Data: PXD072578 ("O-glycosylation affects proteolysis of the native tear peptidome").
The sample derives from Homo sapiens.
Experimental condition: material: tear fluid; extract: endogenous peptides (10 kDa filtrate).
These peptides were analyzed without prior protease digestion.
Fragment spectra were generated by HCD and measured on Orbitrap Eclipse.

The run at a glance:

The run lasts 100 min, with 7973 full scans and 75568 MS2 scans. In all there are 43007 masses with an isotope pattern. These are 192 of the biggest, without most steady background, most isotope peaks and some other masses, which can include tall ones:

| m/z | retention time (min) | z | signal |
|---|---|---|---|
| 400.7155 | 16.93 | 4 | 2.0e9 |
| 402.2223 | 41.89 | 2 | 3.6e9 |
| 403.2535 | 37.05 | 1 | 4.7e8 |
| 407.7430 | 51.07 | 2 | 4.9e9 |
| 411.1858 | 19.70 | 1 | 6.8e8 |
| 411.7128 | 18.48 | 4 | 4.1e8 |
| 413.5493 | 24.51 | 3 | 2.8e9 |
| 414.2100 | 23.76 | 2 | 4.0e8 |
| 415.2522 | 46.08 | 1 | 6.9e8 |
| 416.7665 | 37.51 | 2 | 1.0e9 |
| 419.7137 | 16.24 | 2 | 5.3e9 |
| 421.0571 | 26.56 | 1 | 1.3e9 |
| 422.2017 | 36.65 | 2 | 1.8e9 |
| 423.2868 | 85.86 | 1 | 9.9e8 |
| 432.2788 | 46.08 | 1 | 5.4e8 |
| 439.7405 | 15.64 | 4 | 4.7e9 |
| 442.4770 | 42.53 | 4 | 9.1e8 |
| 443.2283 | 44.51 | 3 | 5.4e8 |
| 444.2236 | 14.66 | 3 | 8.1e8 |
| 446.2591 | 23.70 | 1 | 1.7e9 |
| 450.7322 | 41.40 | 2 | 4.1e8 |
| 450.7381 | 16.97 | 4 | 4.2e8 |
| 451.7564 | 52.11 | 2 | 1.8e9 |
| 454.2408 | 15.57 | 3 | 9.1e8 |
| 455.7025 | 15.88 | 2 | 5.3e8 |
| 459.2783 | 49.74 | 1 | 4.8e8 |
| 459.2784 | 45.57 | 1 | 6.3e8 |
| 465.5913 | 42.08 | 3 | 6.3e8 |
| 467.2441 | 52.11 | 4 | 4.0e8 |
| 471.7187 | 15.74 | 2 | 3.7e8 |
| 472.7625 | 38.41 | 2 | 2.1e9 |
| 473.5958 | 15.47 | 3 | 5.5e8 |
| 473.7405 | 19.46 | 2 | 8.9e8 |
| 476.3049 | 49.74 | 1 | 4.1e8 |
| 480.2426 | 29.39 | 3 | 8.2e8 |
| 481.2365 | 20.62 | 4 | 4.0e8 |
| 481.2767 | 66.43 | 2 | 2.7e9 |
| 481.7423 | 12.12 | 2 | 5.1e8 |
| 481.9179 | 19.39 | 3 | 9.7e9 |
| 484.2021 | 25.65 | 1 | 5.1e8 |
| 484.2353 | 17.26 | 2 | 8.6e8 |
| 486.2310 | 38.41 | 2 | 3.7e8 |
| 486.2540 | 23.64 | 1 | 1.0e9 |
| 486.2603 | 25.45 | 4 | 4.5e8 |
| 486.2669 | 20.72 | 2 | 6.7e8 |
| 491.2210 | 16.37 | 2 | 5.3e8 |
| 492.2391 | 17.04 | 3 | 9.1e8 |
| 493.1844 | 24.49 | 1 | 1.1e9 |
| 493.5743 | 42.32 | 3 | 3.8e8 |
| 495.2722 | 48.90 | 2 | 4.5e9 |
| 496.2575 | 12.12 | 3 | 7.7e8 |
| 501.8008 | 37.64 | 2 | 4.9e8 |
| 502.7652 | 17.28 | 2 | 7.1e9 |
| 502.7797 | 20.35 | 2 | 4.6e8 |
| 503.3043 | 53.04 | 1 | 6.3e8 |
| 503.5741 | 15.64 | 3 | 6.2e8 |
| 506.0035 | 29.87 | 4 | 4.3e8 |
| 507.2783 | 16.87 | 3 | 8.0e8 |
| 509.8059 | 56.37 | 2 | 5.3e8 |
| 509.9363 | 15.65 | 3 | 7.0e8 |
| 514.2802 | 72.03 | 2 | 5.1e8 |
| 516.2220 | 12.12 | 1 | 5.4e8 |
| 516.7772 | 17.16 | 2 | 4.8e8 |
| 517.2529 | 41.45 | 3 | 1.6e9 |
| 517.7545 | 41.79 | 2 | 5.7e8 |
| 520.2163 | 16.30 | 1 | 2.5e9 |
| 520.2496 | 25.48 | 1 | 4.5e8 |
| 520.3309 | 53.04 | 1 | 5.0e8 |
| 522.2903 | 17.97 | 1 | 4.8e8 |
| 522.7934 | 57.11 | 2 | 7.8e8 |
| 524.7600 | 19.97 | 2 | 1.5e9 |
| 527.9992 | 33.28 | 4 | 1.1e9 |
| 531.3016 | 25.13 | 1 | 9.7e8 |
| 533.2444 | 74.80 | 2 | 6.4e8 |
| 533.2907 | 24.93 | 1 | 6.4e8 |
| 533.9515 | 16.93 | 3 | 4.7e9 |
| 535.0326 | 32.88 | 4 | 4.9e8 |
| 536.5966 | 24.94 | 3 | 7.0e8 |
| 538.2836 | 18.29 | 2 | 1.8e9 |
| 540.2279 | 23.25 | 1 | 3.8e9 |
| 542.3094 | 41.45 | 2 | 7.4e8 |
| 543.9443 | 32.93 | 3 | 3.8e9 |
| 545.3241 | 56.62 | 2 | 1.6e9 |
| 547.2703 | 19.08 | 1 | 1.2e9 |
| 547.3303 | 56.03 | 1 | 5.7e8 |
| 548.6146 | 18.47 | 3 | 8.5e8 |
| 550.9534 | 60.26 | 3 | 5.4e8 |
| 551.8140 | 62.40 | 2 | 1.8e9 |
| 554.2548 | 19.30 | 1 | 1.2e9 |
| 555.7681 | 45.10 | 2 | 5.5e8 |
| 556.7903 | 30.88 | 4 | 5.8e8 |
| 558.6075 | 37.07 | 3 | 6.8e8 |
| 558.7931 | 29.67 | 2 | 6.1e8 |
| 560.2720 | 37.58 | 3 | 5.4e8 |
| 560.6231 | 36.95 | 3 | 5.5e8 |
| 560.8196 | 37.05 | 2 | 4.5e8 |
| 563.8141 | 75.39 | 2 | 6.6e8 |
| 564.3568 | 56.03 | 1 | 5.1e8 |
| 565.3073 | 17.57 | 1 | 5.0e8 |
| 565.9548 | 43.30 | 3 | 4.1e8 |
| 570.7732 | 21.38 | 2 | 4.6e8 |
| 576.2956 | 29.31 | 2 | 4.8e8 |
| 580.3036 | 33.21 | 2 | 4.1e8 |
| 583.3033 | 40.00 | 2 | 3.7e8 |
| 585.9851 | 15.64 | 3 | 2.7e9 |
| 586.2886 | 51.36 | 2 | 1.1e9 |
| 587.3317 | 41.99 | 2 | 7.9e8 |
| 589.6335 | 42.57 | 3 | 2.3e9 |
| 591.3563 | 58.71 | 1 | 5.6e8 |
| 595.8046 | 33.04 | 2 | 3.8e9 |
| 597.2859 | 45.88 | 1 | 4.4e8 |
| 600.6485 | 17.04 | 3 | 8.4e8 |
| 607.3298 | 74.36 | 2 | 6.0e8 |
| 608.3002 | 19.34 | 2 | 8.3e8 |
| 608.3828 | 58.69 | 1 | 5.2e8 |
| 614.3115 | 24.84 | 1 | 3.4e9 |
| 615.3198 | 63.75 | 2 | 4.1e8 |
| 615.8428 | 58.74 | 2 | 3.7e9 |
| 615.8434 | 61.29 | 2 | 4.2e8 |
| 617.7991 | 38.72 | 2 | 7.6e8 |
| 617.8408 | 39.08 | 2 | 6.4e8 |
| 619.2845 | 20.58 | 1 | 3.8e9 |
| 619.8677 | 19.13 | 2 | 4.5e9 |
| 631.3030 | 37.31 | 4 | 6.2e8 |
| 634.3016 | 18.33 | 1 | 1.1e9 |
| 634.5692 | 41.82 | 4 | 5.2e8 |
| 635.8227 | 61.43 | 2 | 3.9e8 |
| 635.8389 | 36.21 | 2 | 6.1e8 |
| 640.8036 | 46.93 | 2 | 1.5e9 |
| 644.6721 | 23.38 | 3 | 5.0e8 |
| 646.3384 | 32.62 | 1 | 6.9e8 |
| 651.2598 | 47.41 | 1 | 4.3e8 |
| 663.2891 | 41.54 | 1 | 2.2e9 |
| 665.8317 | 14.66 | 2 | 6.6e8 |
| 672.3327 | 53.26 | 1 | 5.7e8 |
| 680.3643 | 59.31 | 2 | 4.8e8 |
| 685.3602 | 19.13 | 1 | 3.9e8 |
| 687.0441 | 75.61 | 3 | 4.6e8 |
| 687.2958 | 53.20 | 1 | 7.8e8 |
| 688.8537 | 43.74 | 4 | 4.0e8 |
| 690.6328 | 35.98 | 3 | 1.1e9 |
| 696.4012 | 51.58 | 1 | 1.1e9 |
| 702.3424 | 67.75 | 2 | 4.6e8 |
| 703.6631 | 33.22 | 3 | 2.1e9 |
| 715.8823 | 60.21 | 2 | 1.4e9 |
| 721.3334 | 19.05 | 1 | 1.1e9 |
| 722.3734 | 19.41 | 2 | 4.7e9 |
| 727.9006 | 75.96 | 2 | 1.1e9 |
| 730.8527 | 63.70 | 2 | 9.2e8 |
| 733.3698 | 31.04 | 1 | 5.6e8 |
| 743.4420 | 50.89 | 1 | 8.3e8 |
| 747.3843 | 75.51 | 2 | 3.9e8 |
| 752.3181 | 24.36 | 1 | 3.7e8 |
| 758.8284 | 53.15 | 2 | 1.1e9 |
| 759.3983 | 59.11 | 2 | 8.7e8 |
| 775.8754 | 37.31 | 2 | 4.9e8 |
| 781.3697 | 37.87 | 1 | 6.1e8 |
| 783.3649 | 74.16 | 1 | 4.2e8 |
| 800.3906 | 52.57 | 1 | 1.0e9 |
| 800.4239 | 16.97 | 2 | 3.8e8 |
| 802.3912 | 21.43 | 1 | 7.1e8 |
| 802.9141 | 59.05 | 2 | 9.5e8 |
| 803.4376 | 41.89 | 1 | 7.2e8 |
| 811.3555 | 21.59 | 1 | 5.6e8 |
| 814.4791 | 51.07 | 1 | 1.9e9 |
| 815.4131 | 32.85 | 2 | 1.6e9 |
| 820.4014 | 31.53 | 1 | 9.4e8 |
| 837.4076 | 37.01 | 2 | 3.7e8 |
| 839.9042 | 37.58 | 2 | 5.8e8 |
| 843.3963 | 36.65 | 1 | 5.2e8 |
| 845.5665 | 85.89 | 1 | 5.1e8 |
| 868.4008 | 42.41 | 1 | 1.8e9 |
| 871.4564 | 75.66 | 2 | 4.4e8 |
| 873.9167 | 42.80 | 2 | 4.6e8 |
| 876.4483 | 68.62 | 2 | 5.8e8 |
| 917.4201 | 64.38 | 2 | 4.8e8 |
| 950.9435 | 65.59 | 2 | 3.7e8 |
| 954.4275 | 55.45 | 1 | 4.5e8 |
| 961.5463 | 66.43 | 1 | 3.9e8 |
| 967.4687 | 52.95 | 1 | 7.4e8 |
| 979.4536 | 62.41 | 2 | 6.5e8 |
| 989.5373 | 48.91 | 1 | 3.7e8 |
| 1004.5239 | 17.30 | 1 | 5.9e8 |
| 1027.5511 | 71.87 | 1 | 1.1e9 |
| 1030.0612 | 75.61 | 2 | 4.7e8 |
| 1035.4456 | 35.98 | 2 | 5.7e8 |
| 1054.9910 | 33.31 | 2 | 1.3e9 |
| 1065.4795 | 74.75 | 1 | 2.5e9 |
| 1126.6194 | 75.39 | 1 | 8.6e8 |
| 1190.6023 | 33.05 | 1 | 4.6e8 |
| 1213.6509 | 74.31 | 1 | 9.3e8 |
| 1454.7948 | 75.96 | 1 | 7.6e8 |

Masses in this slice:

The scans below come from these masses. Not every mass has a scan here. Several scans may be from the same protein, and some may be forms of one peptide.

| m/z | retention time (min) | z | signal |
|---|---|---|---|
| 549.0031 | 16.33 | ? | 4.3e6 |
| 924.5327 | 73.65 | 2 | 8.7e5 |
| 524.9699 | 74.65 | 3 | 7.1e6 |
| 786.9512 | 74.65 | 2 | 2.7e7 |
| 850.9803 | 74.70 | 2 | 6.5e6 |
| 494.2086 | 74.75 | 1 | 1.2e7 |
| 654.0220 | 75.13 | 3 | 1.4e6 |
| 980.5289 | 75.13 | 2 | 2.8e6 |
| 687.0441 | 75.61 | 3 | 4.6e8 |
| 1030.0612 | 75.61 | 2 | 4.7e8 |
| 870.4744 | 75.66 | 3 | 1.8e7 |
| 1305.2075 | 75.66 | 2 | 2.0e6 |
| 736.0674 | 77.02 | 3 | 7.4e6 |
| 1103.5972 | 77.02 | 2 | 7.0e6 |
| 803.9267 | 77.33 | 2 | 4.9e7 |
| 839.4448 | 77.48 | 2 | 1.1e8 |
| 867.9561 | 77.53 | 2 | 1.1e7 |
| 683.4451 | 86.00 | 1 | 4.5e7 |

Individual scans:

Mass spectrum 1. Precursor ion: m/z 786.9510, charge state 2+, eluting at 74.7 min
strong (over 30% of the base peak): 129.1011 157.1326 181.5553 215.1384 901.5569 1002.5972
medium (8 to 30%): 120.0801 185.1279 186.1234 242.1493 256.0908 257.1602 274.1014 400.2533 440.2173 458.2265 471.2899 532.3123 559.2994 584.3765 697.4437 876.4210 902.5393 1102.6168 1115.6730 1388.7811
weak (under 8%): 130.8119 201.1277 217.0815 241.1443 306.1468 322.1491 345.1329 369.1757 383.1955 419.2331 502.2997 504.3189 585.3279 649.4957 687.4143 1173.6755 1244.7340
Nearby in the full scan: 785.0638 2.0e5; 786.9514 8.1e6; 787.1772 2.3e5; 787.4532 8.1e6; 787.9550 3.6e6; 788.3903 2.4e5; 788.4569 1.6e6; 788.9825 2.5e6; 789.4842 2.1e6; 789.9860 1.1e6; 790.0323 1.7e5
Peptide matches:
1. ALGSEITGFLLAGKPV (confident)
Protein: Secretoglobin family 1D member 1 (SCGB1D1, O95968)
Fragment matches:
| m/z | ion |
|---|---|
| 120.0801 | immonium F |
| 157.1326 | a2+ |
| 185.1279 | b2+ |
| 186.1234 | int(GK) |
| 215.1384 | y2+ |
| 217.0815 | int(SE) |
| 242.1493 | b3+ |
| 256.0908 | int(GSE-H2O) |
| 257.1602 | int(AGK) |
| 274.1014 | int(GSE) |
| 306.1468 | int(TGF) |
| 400.2533 | y4+ |
| 440.2173 | b5-H2O+ |
| 458.2265 | b5+ |
| 471.2899 | y5+ |
| 584.3765 | y6+ |
| 901.5569 | y9+ |
| 1002.5972 | y10+ |
| 1102.6168 | b11+ |
| 1115.6730 | y11+ |
| 1244.7340 | y12+ |
| 1388.7811 | y14+ |

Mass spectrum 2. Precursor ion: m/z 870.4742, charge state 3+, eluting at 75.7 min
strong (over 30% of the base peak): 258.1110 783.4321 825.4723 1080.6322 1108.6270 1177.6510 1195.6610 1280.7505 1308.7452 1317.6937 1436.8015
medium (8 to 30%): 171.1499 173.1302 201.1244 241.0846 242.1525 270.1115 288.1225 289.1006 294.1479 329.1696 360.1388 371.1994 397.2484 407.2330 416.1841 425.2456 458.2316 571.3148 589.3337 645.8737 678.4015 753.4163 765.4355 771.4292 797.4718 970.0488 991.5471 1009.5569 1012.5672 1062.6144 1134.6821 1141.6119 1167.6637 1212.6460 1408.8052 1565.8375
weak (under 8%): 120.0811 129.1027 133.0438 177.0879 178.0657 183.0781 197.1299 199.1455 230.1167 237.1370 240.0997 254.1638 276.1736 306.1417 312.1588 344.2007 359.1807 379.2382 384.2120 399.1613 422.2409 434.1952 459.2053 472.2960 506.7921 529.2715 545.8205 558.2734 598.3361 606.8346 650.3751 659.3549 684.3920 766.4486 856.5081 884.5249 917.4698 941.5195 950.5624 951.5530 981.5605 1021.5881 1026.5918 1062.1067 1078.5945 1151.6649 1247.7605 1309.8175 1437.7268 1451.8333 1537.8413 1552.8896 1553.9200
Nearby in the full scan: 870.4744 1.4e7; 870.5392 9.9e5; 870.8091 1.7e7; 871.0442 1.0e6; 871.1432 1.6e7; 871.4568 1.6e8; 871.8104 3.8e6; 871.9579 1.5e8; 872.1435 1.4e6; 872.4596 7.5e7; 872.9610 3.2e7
Peptide matches:
1. VVC(cam)QALGSEITGFLLAGKPVFKFQ (probable)
Protein: Secretoglobin family 1D member 1 (SCGB1D1, O95968)
Fragment matches:
| m/z | ion |
|---|---|
| 120.0811 | immonium F |
| 133.0438 | immonium C(cam) |
| 171.1499 | a2+ |
| 199.1455 | b2+ |
| 294.1479 | y2+ |
| 359.1807 | b3+ |
| 422.2409 | y3+ |
| 558.2734 | b5+ |
| 765.4355 | y6+ |
| 941.5195 | y17++ |
| 950.5624 | y8+ |
| 970.0488 | y18++ |
| 1012.5672 | b20-NH3++ |
| 1021.5881 | y9+ |
| 1026.5918 | y19++ |
| 1062.1067 | y20++ |
| 1062.6144 | y20++ 13C |
| 1134.6821 | y10+ |
| 1247.7605 | y11+ |
| 1451.8333 | y13+ |
| 1552.8896 | y14+ |

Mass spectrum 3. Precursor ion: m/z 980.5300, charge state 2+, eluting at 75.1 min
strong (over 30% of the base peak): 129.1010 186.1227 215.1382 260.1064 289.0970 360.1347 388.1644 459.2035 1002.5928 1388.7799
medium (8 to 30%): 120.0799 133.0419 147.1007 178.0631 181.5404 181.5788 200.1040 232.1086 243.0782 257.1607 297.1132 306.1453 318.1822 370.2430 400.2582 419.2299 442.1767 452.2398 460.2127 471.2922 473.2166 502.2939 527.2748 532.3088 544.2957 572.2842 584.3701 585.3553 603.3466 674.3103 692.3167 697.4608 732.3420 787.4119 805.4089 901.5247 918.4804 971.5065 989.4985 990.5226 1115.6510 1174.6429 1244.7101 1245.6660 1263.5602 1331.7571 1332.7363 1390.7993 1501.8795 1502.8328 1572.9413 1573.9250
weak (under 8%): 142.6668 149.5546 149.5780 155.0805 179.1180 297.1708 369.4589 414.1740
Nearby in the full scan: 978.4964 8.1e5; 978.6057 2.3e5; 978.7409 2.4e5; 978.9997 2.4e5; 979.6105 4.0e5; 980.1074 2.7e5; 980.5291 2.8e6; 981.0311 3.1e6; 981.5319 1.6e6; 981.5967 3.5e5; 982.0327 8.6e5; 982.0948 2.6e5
Compared with scan 1, the neutral mass is about 387.16 Da heavier. Shared peaks include scan 1's y2+, y4+, y5+, y6+, y10+, y12+ and y14+. Moved by the same mass: that scan's b2+ to 572.2842 (b5+ here).
Peptide matches:
1. VC(cam)QALGSEITGFLLAGKPV (confident)
Protein: Secretoglobin family 1D member 1 (SCGB1D1, O95968)
Fragment matches:
| m/z | ion |
|---|---|
| 120.0799 | immonium F |
| 133.0419 | immonium C(cam) |
| 215.1382 | y2+ |
| 232.1086 | a2+ |
| 257.1607 | int(AGK) |
| 260.1064 | b2+ |
| 306.1453 | int(TGF) |
| 318.1822 | int(GFL) |
| 360.1347 | int(C(cam)QA) |
| 370.2430 | int(LAGK) |
| 388.1644 | b3+ |
| 400.2582 | y4+ |
| 419.2299 | int(ITGF) |
| 442.1767 | b4-NH3+ |
| 459.2035 | b4+ |
| 471.2922 | y5+ |
| 473.2166 | int(C(cam)QAL) |
| 572.2842 | b5+ |
| 584.3701 | y6+ |
| 697.4608 | y7+ |
| 1002.5928 | y10+ |
| 1244.7101 | y12+ |
| 1331.7571 | y13+ |
| 1388.7799 | y14+ |
| 1501.8795 | y15+ |

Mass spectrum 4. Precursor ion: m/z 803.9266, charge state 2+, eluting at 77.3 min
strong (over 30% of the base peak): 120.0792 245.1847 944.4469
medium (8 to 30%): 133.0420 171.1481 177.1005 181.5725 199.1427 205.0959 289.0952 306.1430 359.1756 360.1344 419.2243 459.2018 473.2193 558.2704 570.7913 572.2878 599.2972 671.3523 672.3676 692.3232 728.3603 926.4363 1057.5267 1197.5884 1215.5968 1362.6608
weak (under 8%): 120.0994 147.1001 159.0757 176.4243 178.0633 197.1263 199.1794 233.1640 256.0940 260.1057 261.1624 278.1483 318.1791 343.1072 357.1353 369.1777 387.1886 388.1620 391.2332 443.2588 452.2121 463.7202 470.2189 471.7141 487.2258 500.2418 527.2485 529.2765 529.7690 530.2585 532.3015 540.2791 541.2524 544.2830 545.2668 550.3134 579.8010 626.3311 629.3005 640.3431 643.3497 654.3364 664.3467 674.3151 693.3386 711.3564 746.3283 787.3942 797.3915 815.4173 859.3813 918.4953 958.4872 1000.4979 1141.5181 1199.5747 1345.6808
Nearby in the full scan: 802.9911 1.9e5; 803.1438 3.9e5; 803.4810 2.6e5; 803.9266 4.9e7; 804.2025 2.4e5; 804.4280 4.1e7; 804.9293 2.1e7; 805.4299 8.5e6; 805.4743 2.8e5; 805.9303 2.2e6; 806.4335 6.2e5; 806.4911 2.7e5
Relative to scan 2, this peptide measures about 1002.56 Da lighter. Recurring here: scan 2's b2+, b3+ and b5+.
Peptide matches:
1. VVC(cam)QALGSEITGFLL (confident)
Protein: Secretoglobin family 1D member 1 (SCGB1D1, O95968)
Fragment matches:
| m/z | ion |
|---|---|
| 120.0792 | immonium F |
| 133.0420 | immonium C(cam) |
| 159.0757 | int(TG) |
| 171.1481 | a2+ |
| 177.1005 | int(GF-CO) |
| 199.1427 | b2+ |
| 205.0959 | int(GF) |
| 245.1847 | y2+ |
| 260.1057 | int(VC(cam)) |
| 289.0952 | int(C(cam)Q) |
| 306.1430 | int(TGF) |
| 318.1791 | int(GFL) |
| 359.1756 | b3+ |
| 360.1344 | int(C(cam)QA) |
| 387.1886 | int(LGSE) |
| 388.1620 | int(VC(cam)Q) |
| 419.2243 | int(ITGF) |
| 459.2018 | int(VC(cam)QA) |
| 487.2258 | b4+ |
| 532.3015 | y5-H2O+ |
| 550.3134 | y5+ |
| 558.2704 | b5+ |
| 671.3523 | b6+ |
| 711.3564 | b7-NH3+ |
| 728.3603 | b7+ |
| 797.3915 | b8-H2O+ |
| 815.4173 | b8+ |
| 918.4953 | y9-H2O+ |
| 926.4363 | b9-H2O+ |
| 944.4469 | b9+ |
| 1057.5267 | b10+ |
| 1197.5884 | b12-H2O+ |
| 1215.5968 | b12+ |
| 1362.6608 | b13+ |

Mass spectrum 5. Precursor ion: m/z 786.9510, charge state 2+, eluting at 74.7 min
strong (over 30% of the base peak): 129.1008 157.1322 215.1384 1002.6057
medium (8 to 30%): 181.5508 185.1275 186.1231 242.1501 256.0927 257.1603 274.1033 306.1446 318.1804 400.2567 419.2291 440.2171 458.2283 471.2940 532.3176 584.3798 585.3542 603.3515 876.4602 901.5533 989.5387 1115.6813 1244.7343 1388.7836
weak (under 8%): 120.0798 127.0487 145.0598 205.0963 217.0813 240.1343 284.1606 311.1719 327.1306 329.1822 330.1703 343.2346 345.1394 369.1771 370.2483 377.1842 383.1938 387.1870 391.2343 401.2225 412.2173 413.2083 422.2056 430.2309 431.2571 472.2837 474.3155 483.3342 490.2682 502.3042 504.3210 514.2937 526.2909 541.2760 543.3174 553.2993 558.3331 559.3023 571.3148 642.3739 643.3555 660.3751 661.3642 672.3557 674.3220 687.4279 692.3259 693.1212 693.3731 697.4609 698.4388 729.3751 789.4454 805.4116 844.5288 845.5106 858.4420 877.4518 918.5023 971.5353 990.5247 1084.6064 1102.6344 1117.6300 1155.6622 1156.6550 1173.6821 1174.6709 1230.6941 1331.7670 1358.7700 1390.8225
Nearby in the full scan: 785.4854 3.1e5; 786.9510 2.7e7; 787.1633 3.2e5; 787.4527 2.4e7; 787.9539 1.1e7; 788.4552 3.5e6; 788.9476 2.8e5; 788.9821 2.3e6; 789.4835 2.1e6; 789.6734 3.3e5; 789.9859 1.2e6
Same precursor as scan 1 and at about the same time. Shared peaks include that scan's y4+, y5+, y6+, y9+, y10+, y11+, y12+ and y14+.
Peptide matches:
1. ALGSEITGFLLAGKPV (confident)
Protein: Secretoglobin family 1D member 1 (SCGB1D1, O95968)
Fragment matches:
| m/z | ion |
|---|---|
| 120.0798 | immonium F |
| 145.0598 | int(GS) |
| 157.1322 | a2+ |
| 185.1275 | b2+ |
| 186.1231 | int(GK) |
| 205.0963 | int(GF) |
| 215.1384 | y2+ |
| 217.0813 | int(SE) |
| 242.1501 | b3+ |
| 256.0927 | int(GSE-H2O) |
| 257.1603 | int(AGK) |
| 274.1033 | int(GSE) |
| 306.1446 | int(TGF) |
| 311.1719 | b4-H2O+ |
| 318.1804 | int(GFL) |
| 329.1822 | b4+ |
| 343.2346 | y3+ |
| 370.2483 | int(LAGK) |
| 387.1870 | int(LGSE) |
| 400.2567 | y4+ |
| 419.2291 | int(ITGF) |
| 430.2309 | a5+ |
| 440.2171 | b5-H2O+ |
| 458.2283 | b5+ |
| 471.2940 | y5+ |
| 543.3174 | a6+ |
| 553.2993 | b6-H2O+ |
| 571.3148 | b6+ |
| 584.3798 | y6+ |
| 672.3557 | b7+ |
| 697.4609 | y7+ |
| 729.3751 | b8+ |
| 844.5288 | y8+ |
| 858.4420 | b9-H2O+ |
| 876.4602 | b9+ |
| 901.5533 | y9+ |
| 971.5353 | b10-H2O+ |
| 989.5387 | b10+ |
| 1002.6057 | y10+ |
| 1084.6064 | b11-H2O+ |
| 1102.6344 | b11+ |
| 1115.6813 | y11+ |
| 1155.6622 | b12-H2O+ |
| 1230.6941 | b13+ |
| 1244.7343 | y12+ |
| 1331.7670 | y13+ |
| 1358.7700 | b14+ |
| 1388.7836 | y14+ |

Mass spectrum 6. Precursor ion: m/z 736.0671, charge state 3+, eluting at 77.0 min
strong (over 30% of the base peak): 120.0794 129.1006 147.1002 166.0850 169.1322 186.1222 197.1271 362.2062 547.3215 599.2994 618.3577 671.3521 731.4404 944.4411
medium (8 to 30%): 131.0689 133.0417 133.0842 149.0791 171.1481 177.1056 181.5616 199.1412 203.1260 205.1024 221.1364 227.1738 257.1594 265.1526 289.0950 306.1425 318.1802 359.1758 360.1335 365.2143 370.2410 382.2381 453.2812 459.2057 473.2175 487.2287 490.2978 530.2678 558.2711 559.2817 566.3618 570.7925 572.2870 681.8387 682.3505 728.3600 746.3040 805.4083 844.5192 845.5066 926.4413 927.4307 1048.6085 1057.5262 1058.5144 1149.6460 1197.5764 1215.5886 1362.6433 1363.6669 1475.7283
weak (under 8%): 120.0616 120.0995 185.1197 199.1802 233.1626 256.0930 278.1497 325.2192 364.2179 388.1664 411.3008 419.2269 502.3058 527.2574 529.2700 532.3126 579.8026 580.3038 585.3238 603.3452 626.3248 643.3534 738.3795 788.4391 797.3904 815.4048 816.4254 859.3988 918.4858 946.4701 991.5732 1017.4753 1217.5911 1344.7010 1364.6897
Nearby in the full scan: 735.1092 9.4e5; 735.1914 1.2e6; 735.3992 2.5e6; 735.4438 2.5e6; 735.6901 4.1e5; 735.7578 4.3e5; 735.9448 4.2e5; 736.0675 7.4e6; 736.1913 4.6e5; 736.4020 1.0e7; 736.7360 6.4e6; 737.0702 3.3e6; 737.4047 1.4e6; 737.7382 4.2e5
Relative to scan 2, the neutral mass is about 403.22 Da lighter. Recurring here: that scan's b2+, b3+ and b5+. Moved by the same mass: that scan's y6+ to 362.2062 (y3+ here), y9+ to 618.3577 (y6+ here), y13+ to 1048.6085 (y10+ here), y14+ to 1149.6460 (y11+ here).
Peptide matches:
1. VVC(cam)QALGSEITGFLLAGKPVF (confident)
Protein: Secretoglobin family 1D member 1 (SCGB1D1, O95968)
Fragment matches:
| m/z | ion |
|---|---|
| 120.0794 | immonium F |
| 133.0417 | immonium C(cam) |
| 166.0850 | y1+ |
| 169.1322 | int(PV-CO) |
| 171.1481 | a2+ |
| 186.1222 | int(GK) |
| 197.1271 | int(PV) |
| 199.1412 | b2+ |
| 199.1802 | int(LL-CO) |
| 227.1738 | int(LL) |
| 257.1594 | int(AGK) |
| 265.1526 | y2+ |
| 289.0950 | int(C(cam)Q) |
| 306.1425 | int(TGF) |
| 318.1802 | int(GFL) |
| 325.2192 | int(KPV) |
| 359.1758 | b3+ |
| 360.1335 | int(C(cam)QA) |
| 362.2062 | y3+ |
| 370.2410 | int(LAGK) |
| 419.2269 | int(ITGF) |
| 473.2175 | int(C(cam)QAL) |
| 487.2287 | b4+ |
| 490.2978 | y4+ |
| 530.2678 | a5+ |
| 547.3215 | y5+ |
| 558.2711 | b5+ |
| 618.3577 | y6+ |
| 643.3534 | a6+ |
| 671.3521 | b6+ |
| 728.3600 | b7+ |
| 731.4404 | y7+ |
| 797.3904 | b8-H2O+ |
| 815.4048 | b8+ |
| 844.5192 | y8+ |
| 926.4413 | b9-H2O+ |
| 927.4307 | b9-NH3+ |
| 944.4411 | b9+ |
| 991.5732 | y9+ |
| 1048.6085 | y10+ |
| 1057.5262 | b10+ |
| 1149.6460 | y11+ |
| 1197.5764 | b12-H2O+ |
| 1215.5886 | b12+ |
| 1362.6433 | b13+ |
| 1475.7283 | b14+ |

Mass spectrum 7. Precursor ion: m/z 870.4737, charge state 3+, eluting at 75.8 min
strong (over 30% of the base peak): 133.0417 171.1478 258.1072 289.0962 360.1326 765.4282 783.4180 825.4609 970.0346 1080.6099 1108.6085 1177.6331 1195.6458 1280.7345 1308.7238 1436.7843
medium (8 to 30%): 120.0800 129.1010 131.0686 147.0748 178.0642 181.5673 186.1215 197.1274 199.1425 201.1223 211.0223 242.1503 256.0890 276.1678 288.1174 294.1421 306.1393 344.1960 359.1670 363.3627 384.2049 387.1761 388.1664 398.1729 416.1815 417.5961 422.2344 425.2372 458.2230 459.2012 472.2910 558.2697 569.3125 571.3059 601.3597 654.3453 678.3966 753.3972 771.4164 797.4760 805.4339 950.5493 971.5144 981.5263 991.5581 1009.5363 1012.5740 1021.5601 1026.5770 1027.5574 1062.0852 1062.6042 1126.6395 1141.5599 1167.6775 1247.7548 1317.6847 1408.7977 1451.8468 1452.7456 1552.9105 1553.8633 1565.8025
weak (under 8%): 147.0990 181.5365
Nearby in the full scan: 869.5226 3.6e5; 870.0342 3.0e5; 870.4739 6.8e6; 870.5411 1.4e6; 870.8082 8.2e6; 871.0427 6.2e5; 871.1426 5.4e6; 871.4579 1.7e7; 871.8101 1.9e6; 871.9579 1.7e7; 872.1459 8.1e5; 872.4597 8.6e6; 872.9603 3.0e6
Same precursor as scan 2 and at about the same time. Shared peaks include scan 2's y6+, y8+, y11+, y13+, y14+, y18++, y19++ and y20++.
Peptide matches:
1. VVC(cam)QALGSEITGFLLAGKPVFKFQ (confident)
Protein: Secretoglobin family 1D member 1 (SCGB1D1, O95968)
Fragment matches:
| m/z | ion |
|---|---|
| 120.0800 | immonium F |
| 133.0417 | immonium C(cam) |
| 147.0748 | y1+ |
| 171.1478 | a2+ |
| 199.1425 | b2+ |
| 242.1503 | int(ALG) |
| 294.1421 | y2+ |
| 344.1960 | int(PVF) |
| 360.1326 | int(C(cam)QA) |
| 388.1664 | int(VC(cam)Q) |
| 422.2344 | y3+ |
| 459.2012 | int(VC(cam)QA) |
| 472.2910 | int(KPVF) |
| 558.2697 | b5+ |
| 569.3125 | y4+ |
| 765.4282 | y6+ |
| 950.5493 | y8+ |
| 970.0346 | y18++ |
| 971.5144 | b19++ |
| 1026.5770 | y19++ |
| 1062.0852 | y20++ |
| 1141.5599 | b11-NH3+ |
| 1247.7548 | y11+ |
| 1451.8468 | y13+ |
| 1552.9105 | y14+ |

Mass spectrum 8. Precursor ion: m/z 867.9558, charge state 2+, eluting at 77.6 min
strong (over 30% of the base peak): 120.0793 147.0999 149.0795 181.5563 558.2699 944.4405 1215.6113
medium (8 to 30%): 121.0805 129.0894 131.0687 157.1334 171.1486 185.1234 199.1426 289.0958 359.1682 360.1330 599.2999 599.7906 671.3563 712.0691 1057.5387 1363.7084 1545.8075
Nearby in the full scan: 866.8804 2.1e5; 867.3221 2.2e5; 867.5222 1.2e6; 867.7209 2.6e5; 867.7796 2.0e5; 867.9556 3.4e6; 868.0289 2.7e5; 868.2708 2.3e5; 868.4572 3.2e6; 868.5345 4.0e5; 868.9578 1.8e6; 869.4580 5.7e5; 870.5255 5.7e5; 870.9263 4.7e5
Against scan 4, this peptide measures about 128.06 Da heavier. The peaks in common include scan 4's b2+, b3+, b5+, b6+, b9+, b10+ and b12+.
Peptide matches:
1. VVC(cam)QALGSEITGFLLAG (probable)
Protein: Secretoglobin family 1D member 1 (SCGB1D1, O95968)
Fragment matches:
| m/z | ion |
|---|---|
| 120.0793 | immonium F |
| 171.1486 | a2+ |
| 199.1426 | b2+ |
| 289.0958 | int(C(cam)Q) |
| 359.1682 | b3+ |
| 360.1330 | int(C(cam)QA) |
| 558.2699 | b5+ |
| 671.3563 | b6+ |
| 944.4405 | b9+ |
| 1057.5387 | b10+ |
| 1215.6113 | b12+ |

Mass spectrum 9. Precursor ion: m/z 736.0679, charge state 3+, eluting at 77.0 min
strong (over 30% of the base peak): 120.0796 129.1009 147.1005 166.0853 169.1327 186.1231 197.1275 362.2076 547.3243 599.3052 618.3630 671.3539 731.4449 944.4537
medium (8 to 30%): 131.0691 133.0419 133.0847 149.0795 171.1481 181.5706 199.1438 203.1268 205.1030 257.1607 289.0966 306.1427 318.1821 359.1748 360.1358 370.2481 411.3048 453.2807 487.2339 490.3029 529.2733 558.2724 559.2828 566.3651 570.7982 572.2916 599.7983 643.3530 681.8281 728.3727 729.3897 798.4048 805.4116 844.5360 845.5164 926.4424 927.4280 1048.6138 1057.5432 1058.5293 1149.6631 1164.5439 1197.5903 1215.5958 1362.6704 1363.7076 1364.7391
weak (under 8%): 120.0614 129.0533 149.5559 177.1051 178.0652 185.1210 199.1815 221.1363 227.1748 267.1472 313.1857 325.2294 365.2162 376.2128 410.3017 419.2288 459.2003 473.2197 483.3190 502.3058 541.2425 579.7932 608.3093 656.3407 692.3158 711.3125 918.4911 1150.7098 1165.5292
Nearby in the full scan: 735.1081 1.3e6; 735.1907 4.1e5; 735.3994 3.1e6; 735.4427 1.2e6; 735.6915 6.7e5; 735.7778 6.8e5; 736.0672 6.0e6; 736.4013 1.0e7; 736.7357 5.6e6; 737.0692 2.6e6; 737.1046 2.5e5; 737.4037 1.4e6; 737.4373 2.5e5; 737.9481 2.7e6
Same precursor as scan 6 and at about the same time. Recurring here: that scan's y3+, y4+, y5+, y6+, y7+, y8+, y10+ and y11+.
Peptide matches:
1. VVC(cam)QALGSEITGFLLAGKPVF (confident)
Protein: Secretoglobin family 1D member 1 (SCGB1D1, O95968)
Fragment matches:
| m/z | ion |
|---|---|
| 120.0796 | immonium F |
| 133.0419 | immonium C(cam) |
| 166.0853 | y1+ |
| 169.1327 | int(PV-CO) |
| 171.1481 | a2+ |
| 186.1231 | int(GK) |
| 197.1275 | int(PV) |
| 199.1438 | b2+ |
| 199.1815 | int(LL-CO) |
| 227.1748 | int(LL) |
| 257.1607 | int(AGK) |
| 289.0966 | int(C(cam)Q) |
| 306.1427 | int(TGF) |
| 313.1857 | int(QAL) |
| 318.1821 | int(GFL) |
| 359.1748 | b3+ |
| 360.1358 | int(C(cam)QA) |
| 362.2076 | y3+ |
| 370.2481 | int(LAGK) |
| 419.2288 | int(ITGF) |
| 459.2003 | int(VC(cam)QA) |
| 473.2197 | int(C(cam)QAL) |
| 487.2339 | b4+ |
| 490.3029 | y4+ |
| 541.2425 | b5-NH3+ |
| 547.3243 | y5+ |
| 558.2724 | b5+ |
| 618.3630 | y6+ |
| 671.3539 | b6+ |
| 728.3727 | b7+ |
| 731.4449 | y7+ |
| 844.5360 | y8+ |
| 926.4424 | b9-H2O+ |
| 927.4280 | b9-NH3+ |
| 944.4537 | b9+ |
| 1048.6138 | y10+ |
| 1057.5432 | b10+ |
| 1149.6631 | y11+ |
| 1197.5903 | b12-H2O+ |
| 1215.5958 | b12+ |
| 1362.6704 | b13+ |

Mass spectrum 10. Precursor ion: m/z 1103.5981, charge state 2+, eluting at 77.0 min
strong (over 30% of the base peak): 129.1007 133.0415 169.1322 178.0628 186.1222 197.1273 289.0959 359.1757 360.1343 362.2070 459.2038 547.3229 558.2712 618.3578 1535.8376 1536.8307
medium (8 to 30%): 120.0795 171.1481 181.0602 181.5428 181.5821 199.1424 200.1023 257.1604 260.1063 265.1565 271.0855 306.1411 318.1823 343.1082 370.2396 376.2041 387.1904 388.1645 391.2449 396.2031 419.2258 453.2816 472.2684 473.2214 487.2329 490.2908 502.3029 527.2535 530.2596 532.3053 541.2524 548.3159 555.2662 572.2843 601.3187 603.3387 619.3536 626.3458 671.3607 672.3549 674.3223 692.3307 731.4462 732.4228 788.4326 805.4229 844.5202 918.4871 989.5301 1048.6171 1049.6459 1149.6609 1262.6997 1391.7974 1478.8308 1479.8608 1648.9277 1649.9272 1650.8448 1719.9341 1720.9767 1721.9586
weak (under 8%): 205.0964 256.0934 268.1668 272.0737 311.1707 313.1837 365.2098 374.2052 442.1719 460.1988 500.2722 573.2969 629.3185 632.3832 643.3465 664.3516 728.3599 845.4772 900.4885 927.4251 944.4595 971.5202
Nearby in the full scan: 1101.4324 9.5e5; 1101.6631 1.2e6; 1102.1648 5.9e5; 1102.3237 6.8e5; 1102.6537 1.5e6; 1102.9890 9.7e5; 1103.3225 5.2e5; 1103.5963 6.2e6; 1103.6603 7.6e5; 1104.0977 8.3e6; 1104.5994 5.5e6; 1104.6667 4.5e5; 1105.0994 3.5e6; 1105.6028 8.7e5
Same neutral mass as scan 9, at another charge and at about the same time. Recurring here: scan 9's b9+, y3+, y5+, y6+, y7+, y8+, y10+ and y11+.
Peptide matches:
1. VVC(cam)QALGSEITGFLLAGKPVF (confident)
Protein: Secretoglobin family 1D member 1 (SCGB1D1, O95968)
Fragment matches:
| m/z | ion |
|---|---|
| 120.0795 | immonium F |
| 133.0415 | immonium C(cam) |
| 171.1481 | a2+ |
| 199.1424 | b2+ |
| 257.1604 | int(AGK) |
| 265.1565 | y2+ |
| 313.1837 | int(QAL) |
| 318.1823 | int(GFL) |
| 359.1757 | b3+ |
| 360.1343 | int(C(cam)QA) |
| 362.2070 | y3+ |
| 388.1645 | int(VC(cam)Q) |
| 419.2258 | int(ITGF) |
| 459.2038 | int(VC(cam)QA) |
| 487.2329 | b4+ |
| 541.2524 | b5-NH3+ |
| 547.3229 | y5+ |
| 558.2712 | b5+ |
| 618.3578 | y6+ |
| 671.3607 | b6+ |
| 731.4462 | y7+ |
| 844.5202 | y8+ |
| 927.4251 | b9-NH3+ |
| 944.4595 | b9+ |
| 971.5202 | b19++ |
| 1048.6171 | y10+ |
| 1149.6609 | y11+ |
| 1391.7974 | y13+ |
| 1478.8308 | y14+ |
| 1535.8376 | y15+ |
| 1536.8307 | y15+ 13C |
| 1648.9277 | y16+ |
| 1649.9272 | y16+ 13C |
| 1719.9341 | y17+ |

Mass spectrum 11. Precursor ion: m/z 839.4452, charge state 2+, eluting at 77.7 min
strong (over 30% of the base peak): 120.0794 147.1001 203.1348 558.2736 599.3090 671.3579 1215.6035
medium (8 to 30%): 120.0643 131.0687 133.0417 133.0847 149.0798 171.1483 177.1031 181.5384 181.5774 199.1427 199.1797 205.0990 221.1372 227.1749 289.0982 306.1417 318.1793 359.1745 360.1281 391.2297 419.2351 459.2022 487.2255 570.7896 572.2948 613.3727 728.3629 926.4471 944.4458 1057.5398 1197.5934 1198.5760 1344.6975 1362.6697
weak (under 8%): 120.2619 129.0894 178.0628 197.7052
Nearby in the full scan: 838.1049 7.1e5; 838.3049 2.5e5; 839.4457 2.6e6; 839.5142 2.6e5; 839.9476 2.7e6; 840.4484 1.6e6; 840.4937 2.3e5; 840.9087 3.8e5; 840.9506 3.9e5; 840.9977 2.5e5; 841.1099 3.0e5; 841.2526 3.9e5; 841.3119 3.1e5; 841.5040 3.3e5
Relative to scan 8, the neutral mass is about 57.02 Da lighter. The peaks in common include that scan's b2+, b3+, b5+, b6+, b9+, b10+ and b12+.
Peptide matches:
1. VVC(cam)QALGSEITGFLLA (confident)
Protein: Secretoglobin family 1D member 1 (SCGB1D1, O95968)
Fragment matches:
| m/z | ion |
|---|---|
| 120.0794 | immonium F |
| 133.0417 | immonium C(cam) |
| 171.1483 | a2+ |
| 177.1031 | int(GF-CO) |
| 199.1427 | b2+ |
| 199.1797 | int(LL-CO) |
| 205.0990 | int(GF) |
| 227.1749 | int(LL) |
| 289.0982 | int(C(cam)Q) |
| 306.1417 | int(TGF) |
| 318.1793 | int(GFL) |
| 359.1745 | b3+ |
| 459.2022 | int(VC(cam)QA) |
| 487.2255 | b4+ |
| 558.2736 | b5+ |
| 671.3579 | b6+ |
| 728.3629 | b7+ |
| 926.4471 | b9-H2O+ |
| 944.4458 | b9+ |
| 1057.5398 | b10+ |
| 1197.5934 | b12-H2O+ |
| 1198.5760 | b12-NH3+ |
| 1215.6035 | b12+ |
| 1362.6697 | b13+ |

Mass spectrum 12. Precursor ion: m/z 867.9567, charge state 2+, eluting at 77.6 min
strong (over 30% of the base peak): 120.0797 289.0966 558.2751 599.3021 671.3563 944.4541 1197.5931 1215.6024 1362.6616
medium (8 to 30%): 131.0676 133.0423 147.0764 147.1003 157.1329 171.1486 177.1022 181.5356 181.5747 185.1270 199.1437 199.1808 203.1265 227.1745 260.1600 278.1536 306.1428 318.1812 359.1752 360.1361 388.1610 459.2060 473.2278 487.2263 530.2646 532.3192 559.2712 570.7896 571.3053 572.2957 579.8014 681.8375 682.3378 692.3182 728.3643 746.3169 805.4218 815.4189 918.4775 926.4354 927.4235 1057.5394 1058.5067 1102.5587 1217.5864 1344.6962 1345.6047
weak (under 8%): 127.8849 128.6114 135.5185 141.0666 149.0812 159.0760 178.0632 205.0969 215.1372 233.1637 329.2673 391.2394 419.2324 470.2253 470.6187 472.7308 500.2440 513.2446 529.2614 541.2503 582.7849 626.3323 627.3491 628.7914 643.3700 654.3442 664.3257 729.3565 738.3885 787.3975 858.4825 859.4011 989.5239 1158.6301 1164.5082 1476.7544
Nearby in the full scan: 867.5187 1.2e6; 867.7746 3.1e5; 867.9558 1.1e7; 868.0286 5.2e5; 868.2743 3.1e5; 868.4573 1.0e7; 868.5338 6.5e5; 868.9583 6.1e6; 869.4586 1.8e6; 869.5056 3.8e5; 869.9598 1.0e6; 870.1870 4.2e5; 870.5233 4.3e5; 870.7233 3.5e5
The same precursor as scan 8 and at about the same time. Recurring here: scan 8's b2+, b3+, b5+, b6+, b9+, b10+ and b12+.
Peptide matches:
1. VVC(cam)QALGSEITGFLLAG (confident)
Protein: Secretoglobin family 1D member 1 (SCGB1D1, O95968)
Fragment matches:
| m/z | ion |
|---|---|
| 120.0797 | immonium F |
| 133.0423 | immonium C(cam) |
| 141.0666 | int(TG-H2O) |
| 147.0764 | y2+ |
| 157.1329 | int(AL-CO) |
| 159.0760 | int(TG) |
| 171.1486 | a2+ |
| 177.1022 | int(GF-CO) |
| 185.1270 | int(AL) |
| 199.1437 | b2+ |
| 199.1808 | int(LL-CO) |
| 205.0969 | int(GF) |
| 215.1372 | int(IT) |
| 227.1745 | int(LL) |
| 260.1600 | y3+ |
| 289.0966 | int(C(cam)Q) |
| 306.1428 | int(TGF) |
| 318.1812 | int(GFL) |
| 359.1752 | b3+ |
| 360.1361 | int(C(cam)QA) |
| 487.2263 | b4+ |
| 541.2503 | b5-NH3+ |
| 558.2751 | b5+ |
| 671.3563 | b6+ |
| 728.3643 | b7+ |
| 815.4189 | b8+ |
| 926.4354 | b9-H2O+ |
| 927.4235 | b9-NH3+ |
| 944.4541 | b9+ |
| 989.5239 | y10-H2O+ |
| 1057.5394 | b10+ |
| 1197.5931 | b12-H2O+ |
| 1215.6024 | b12+ |
| 1362.6616 | b13+ |

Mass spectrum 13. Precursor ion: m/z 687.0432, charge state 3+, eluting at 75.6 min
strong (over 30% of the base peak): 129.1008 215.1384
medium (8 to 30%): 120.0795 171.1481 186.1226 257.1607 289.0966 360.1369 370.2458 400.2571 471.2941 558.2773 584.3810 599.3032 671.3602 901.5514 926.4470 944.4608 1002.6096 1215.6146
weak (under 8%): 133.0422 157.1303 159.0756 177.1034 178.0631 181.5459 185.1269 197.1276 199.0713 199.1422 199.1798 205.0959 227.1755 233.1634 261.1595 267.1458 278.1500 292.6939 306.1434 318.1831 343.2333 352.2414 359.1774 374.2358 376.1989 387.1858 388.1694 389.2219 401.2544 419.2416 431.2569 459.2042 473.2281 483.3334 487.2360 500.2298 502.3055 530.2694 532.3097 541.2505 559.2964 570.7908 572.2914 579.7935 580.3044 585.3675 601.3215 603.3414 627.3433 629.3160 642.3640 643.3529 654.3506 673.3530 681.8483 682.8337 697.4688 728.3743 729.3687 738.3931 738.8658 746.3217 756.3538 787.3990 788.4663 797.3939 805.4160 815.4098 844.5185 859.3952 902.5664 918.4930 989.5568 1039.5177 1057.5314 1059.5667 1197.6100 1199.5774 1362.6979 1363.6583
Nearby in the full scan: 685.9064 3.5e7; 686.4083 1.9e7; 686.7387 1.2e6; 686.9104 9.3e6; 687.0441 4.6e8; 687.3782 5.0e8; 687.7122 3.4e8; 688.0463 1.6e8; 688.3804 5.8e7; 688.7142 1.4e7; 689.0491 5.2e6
Against scan 3, the neutral mass is about 99.06 Da heavier. The peaks in common include that scan's y2+, y4+, y5+, y6+, y7+ and y10+. Shifted by that mass: scan 3's b2+ to 359.1774 (b3+ here), b3+ to 487.2360 (b4+ here), b4+ to 558.2773 (b5+ here), b5+ to 671.3602 (b6+ here).
Peptide matches:
1. VVC(cam)QALGSEITGFLLAGKPV (confident)
Protein: Secretoglobin family 1D member 1 (SCGB1D1, O95968)
Fragment matches:
| m/z | ion |
|---|---|
| 120.0795 | immonium F |
| 133.0422 | immonium C(cam) |
| 159.0756 | int(TG) |
| 171.1481 | a2+ |
| 186.1226 | int(GK) |
| 197.1276 | y2-H2O+ |
| 199.1422 | b2+ |
| 199.1798 | int(LL-CO) |
| 215.1384 | y2+ |
| 227.1755 | int(LL) |
| 257.1607 | int(AGK) |
| 261.1595 | int(FL) |
| 289.0966 | int(C(cam)Q) |
| 292.6939 | y6++ |
| 318.1831 | int(GFL) |
| 343.2333 | y3+ |
| 359.1774 | b3+ |
| 360.1369 | int(C(cam)QA) |
| 370.2458 | int(LAGK) |
| 388.1694 | int(VC(cam)Q) |
| 400.2571 | y4+ |
| 459.2042 | int(VC(cam)QA) |
| 471.2941 | y5+ |
| 487.2360 | b4+ |
| 541.2505 | b5-NH3+ |
| 558.2773 | b5+ |
| 584.3810 | y6+ |
| 671.3602 | b6+ |
| 697.4688 | y7+ |
| 728.3743 | b7+ |
| 797.3939 | b8-H2O+ |
| 815.4098 | b8+ |
| 844.5185 | y8+ |
| 901.5514 | y9+ |
| 926.4470 | b9-H2O+ |
| 944.4608 | b9+ |
| 1002.6096 | y10+ |
| 1039.5177 | b10-H2O+ |
| 1057.5314 | b10+ |
| 1197.6100 | b12-H2O+ |
| 1215.6146 | b12+ |
| 1362.6979 | b13+ |

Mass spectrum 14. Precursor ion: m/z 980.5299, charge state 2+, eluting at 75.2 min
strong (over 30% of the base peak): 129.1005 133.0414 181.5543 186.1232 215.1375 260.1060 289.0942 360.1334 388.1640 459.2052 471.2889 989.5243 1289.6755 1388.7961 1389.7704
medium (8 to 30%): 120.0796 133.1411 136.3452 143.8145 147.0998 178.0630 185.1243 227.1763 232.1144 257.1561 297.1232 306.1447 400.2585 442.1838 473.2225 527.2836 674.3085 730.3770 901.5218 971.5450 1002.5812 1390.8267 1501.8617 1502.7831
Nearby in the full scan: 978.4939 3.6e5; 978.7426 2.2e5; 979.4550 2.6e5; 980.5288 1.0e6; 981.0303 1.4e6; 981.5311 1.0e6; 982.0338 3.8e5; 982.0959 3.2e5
Same precursor as scan 3 and at about the same time. The peaks in common include that scan's b3+, b4+, y2+, y4+, y5+, y10+, y14+ and y15+.
Peptide matches:
1. VC(cam)QALGSEITGFLLAGKPV (probable)
Protein: Secretoglobin family 1D member 1 (SCGB1D1, O95968)
Fragment matches:
| m/z | ion |
|---|---|
| 120.0796 | immonium F |
| 133.0414 | immonium C(cam) |
| 215.1375 | y2+ |
| 232.1144 | a2+ |
| 260.1060 | b2+ |
| 306.1447 | int(TGF) |
| 360.1334 | int(C(cam)QA) |
| 388.1640 | b3+ |
| 400.2585 | y4+ |
| 442.1838 | b4-NH3+ |
| 459.2052 | b4+ |
| 471.2889 | y5+ |
| 971.5450 | precursor-H2O++ |
| 1002.5812 | y10+ |
| 1388.7961 | y14+ |
| 1501.8617 | y15+ |

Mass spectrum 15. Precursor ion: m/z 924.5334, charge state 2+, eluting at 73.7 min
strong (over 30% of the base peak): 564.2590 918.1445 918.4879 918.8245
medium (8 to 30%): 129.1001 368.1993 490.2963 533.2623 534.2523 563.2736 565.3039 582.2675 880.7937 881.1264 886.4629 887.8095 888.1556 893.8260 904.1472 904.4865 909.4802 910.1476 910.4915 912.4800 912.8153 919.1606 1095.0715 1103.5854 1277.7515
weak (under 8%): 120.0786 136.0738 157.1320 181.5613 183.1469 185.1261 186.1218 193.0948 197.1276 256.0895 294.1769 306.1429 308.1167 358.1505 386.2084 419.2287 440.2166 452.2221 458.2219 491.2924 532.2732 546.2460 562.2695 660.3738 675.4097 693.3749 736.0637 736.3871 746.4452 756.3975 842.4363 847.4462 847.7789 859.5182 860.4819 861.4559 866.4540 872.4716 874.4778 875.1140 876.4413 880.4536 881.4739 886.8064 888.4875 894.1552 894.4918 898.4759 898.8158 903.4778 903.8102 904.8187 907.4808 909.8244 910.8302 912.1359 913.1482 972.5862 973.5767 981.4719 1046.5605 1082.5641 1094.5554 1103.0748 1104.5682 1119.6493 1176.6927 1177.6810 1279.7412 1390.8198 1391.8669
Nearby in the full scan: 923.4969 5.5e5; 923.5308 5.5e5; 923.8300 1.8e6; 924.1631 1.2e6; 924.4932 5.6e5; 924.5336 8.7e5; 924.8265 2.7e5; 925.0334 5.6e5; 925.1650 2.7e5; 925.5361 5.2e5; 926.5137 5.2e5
Against scan 1, the neutral mass is about 275.16 Da heavier. Recurring here: scan 1's b2+ and b5+. Moved by the same mass: that scan's y2+ to 490.2963 (y4+ here), y4+ to 675.4097 (y6+ here), y5+ to 746.4452 (y7+ here), y10+ to 1277.7515 (y12+ here), y11+ to 1390.8198 (y13+ here).
Peptide matches:
1. ALGSEITGFLLAGKPVFK (probable)
Protein: Secretoglobin family 1D member 1 (SCGB1D1, O95968)
Fragment matches:
| m/z | ion |
|---|---|
| 120.0786 | immonium F |
| 129.1001 | y1-H2O+ |
| 157.1320 | a2+ |
| 185.1261 | b2+ |
| 294.1769 | y2+ |
| 440.2166 | b5-H2O+ |
| 458.2219 | b5+ |
| 490.2963 | y4+ |
| 675.4097 | y6+ |
| 746.4452 | y7+ |
| 859.5182 | y8+ |
| 876.4413 | b9+ |
| 1176.6927 | y11+ |
| 1277.7515 | y12+ |
| 1390.8198 | y13+ |

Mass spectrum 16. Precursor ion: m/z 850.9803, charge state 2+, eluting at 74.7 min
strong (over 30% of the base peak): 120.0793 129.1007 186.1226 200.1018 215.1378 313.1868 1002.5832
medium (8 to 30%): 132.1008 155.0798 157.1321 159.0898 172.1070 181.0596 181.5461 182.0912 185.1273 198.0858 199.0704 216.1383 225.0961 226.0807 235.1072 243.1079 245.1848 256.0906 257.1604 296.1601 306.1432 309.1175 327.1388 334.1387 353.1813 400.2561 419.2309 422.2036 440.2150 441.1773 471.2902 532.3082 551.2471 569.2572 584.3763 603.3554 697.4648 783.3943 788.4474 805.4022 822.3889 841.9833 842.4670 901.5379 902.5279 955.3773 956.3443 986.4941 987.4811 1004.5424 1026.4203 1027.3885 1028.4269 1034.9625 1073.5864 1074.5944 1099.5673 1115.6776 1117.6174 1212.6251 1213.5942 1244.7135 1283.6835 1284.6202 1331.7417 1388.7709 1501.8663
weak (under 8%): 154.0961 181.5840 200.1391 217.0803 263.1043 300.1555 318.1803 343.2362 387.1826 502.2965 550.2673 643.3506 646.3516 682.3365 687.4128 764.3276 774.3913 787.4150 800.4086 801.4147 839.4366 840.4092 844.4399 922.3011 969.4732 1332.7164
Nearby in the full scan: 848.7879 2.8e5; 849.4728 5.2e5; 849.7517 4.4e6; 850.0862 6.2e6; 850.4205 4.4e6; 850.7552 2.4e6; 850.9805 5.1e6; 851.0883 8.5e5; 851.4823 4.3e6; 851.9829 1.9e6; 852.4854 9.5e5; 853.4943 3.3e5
Against scan 1, this peptide measures about 128.06 Da heavier. Shared peaks include that scan's y4+, y5+, y6+, y9+, y10+, y11+, y12+ and y14+. Moved by the same mass: scan 1's b2+ to 313.1868 (b3+ here).
Peptide matches:
1. QALGSEITGFLLAGKPV (confident)
Protein: Secretoglobin family 1D member 1 (SCGB1D1, O95968)
Fragment matches:
| m/z | ion |
|---|---|
| 120.0793 | immonium F |
| 157.1321 | int(AL-CO) |
| 172.1070 | a2+ |
| 182.0912 | b2-H2O+ |
| 185.1273 | int(AL) |
| 186.1226 | int(GK) |
| 199.0704 | int(SE-H2O) |
| 200.1018 | b2+ |
| 215.1378 | y2+ |
| 217.0803 | int(SE) |
| 257.1604 | int(AGK) |
| 296.1601 | b3-NH3+ |
| 306.1432 | int(TGF) |
| 313.1868 | b3+ |
| 318.1803 | int(GFL) |
| 343.2362 | y3+ |
| 353.1813 | b4-NH3+ |
| 387.1826 | int(LGSE) |
| 400.2561 | y4+ |
| 440.2150 | b5-NH3+ |
| 471.2902 | y5+ |
| 569.2572 | b6-NH3+ |
| 584.3763 | y6+ |
| 682.3365 | b7-NH3+ |
| 697.4648 | y7+ |
| 783.3943 | b8-NH3+ |
| 800.4086 | b8+ |
| 839.4366 | b9-H2O+ |
| 840.4092 | b9-NH3+ |
| 841.9833 | precursor-H2O++ |
| 842.4670 | precursor-NH3++ |
| 901.5379 | y9+ |
| 986.4941 | b10-H2O+ |
| 987.4811 | b10-NH3+ |
| 1002.5832 | y10+ |
| 1099.5673 | b11-H2O+ |
| 1115.6776 | y11+ |
| 1244.7135 | y12+ |
| 1283.6835 | b13-H2O+ |
| 1331.7417 | y13+ |
| 1388.7709 | y14+ |
| 1501.8663 | y15+ |

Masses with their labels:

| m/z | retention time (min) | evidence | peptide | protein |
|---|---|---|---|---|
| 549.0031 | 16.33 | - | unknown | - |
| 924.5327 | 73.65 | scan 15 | ALGSEITGFLLAGKPVFK | SCGB1D1 |
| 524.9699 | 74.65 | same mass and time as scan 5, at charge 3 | ALGSEITGFLLAGKPV | SCGB1D1 |
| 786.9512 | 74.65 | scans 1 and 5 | ALGSEITGFLLAGKPV | SCGB1D1 |
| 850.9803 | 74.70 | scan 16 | QALGSEITGFLLAGKPV | SCGB1D1 |
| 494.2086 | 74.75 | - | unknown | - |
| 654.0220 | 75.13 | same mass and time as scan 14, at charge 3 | VC(cam)QALGSEITGFLLAGKPV | SCGB1D1 |
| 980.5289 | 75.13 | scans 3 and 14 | VC(cam)QALGSEITGFLLAGKPV | SCGB1D1 |
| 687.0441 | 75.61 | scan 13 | VVC(cam)QALGSEITGFLLAGKPV | SCGB1D1 |
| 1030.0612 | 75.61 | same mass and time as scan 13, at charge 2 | VVC(cam)QALGSEITGFLLAGKPV | SCGB1D1 |
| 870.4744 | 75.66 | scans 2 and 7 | VVC(cam)QALGSEITGFLLAGKPVFKFQ | SCGB1D1 |
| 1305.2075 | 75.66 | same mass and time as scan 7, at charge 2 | VVC(cam)QALGSEITGFLLAGKPVFKFQ | SCGB1D1 |
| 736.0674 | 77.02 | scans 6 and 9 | VVC(cam)QALGSEITGFLLAGKPVF | SCGB1D1 |
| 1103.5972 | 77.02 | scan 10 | VVC(cam)QALGSEITGFLLAGKPVF | SCGB1D1 |
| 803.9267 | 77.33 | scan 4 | VVC(cam)QALGSEITGFLL | SCGB1D1 |
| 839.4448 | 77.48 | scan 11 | VVC(cam)QALGSEITGFLLA | SCGB1D1 |
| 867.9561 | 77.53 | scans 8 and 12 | VVC(cam)QALGSEITGFLLAG | SCGB1D1 |
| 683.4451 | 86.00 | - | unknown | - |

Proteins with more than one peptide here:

- Scans 1, 2, 3, 4, 5, 6, 7, 8, 9, 10, 11, 12, 13, 14, 15 and 16: 10 peptides of Secretoglobin family 1D member 1 (SCGB1D1, O95968). These scans cover residues 22-45 of its 90 residues.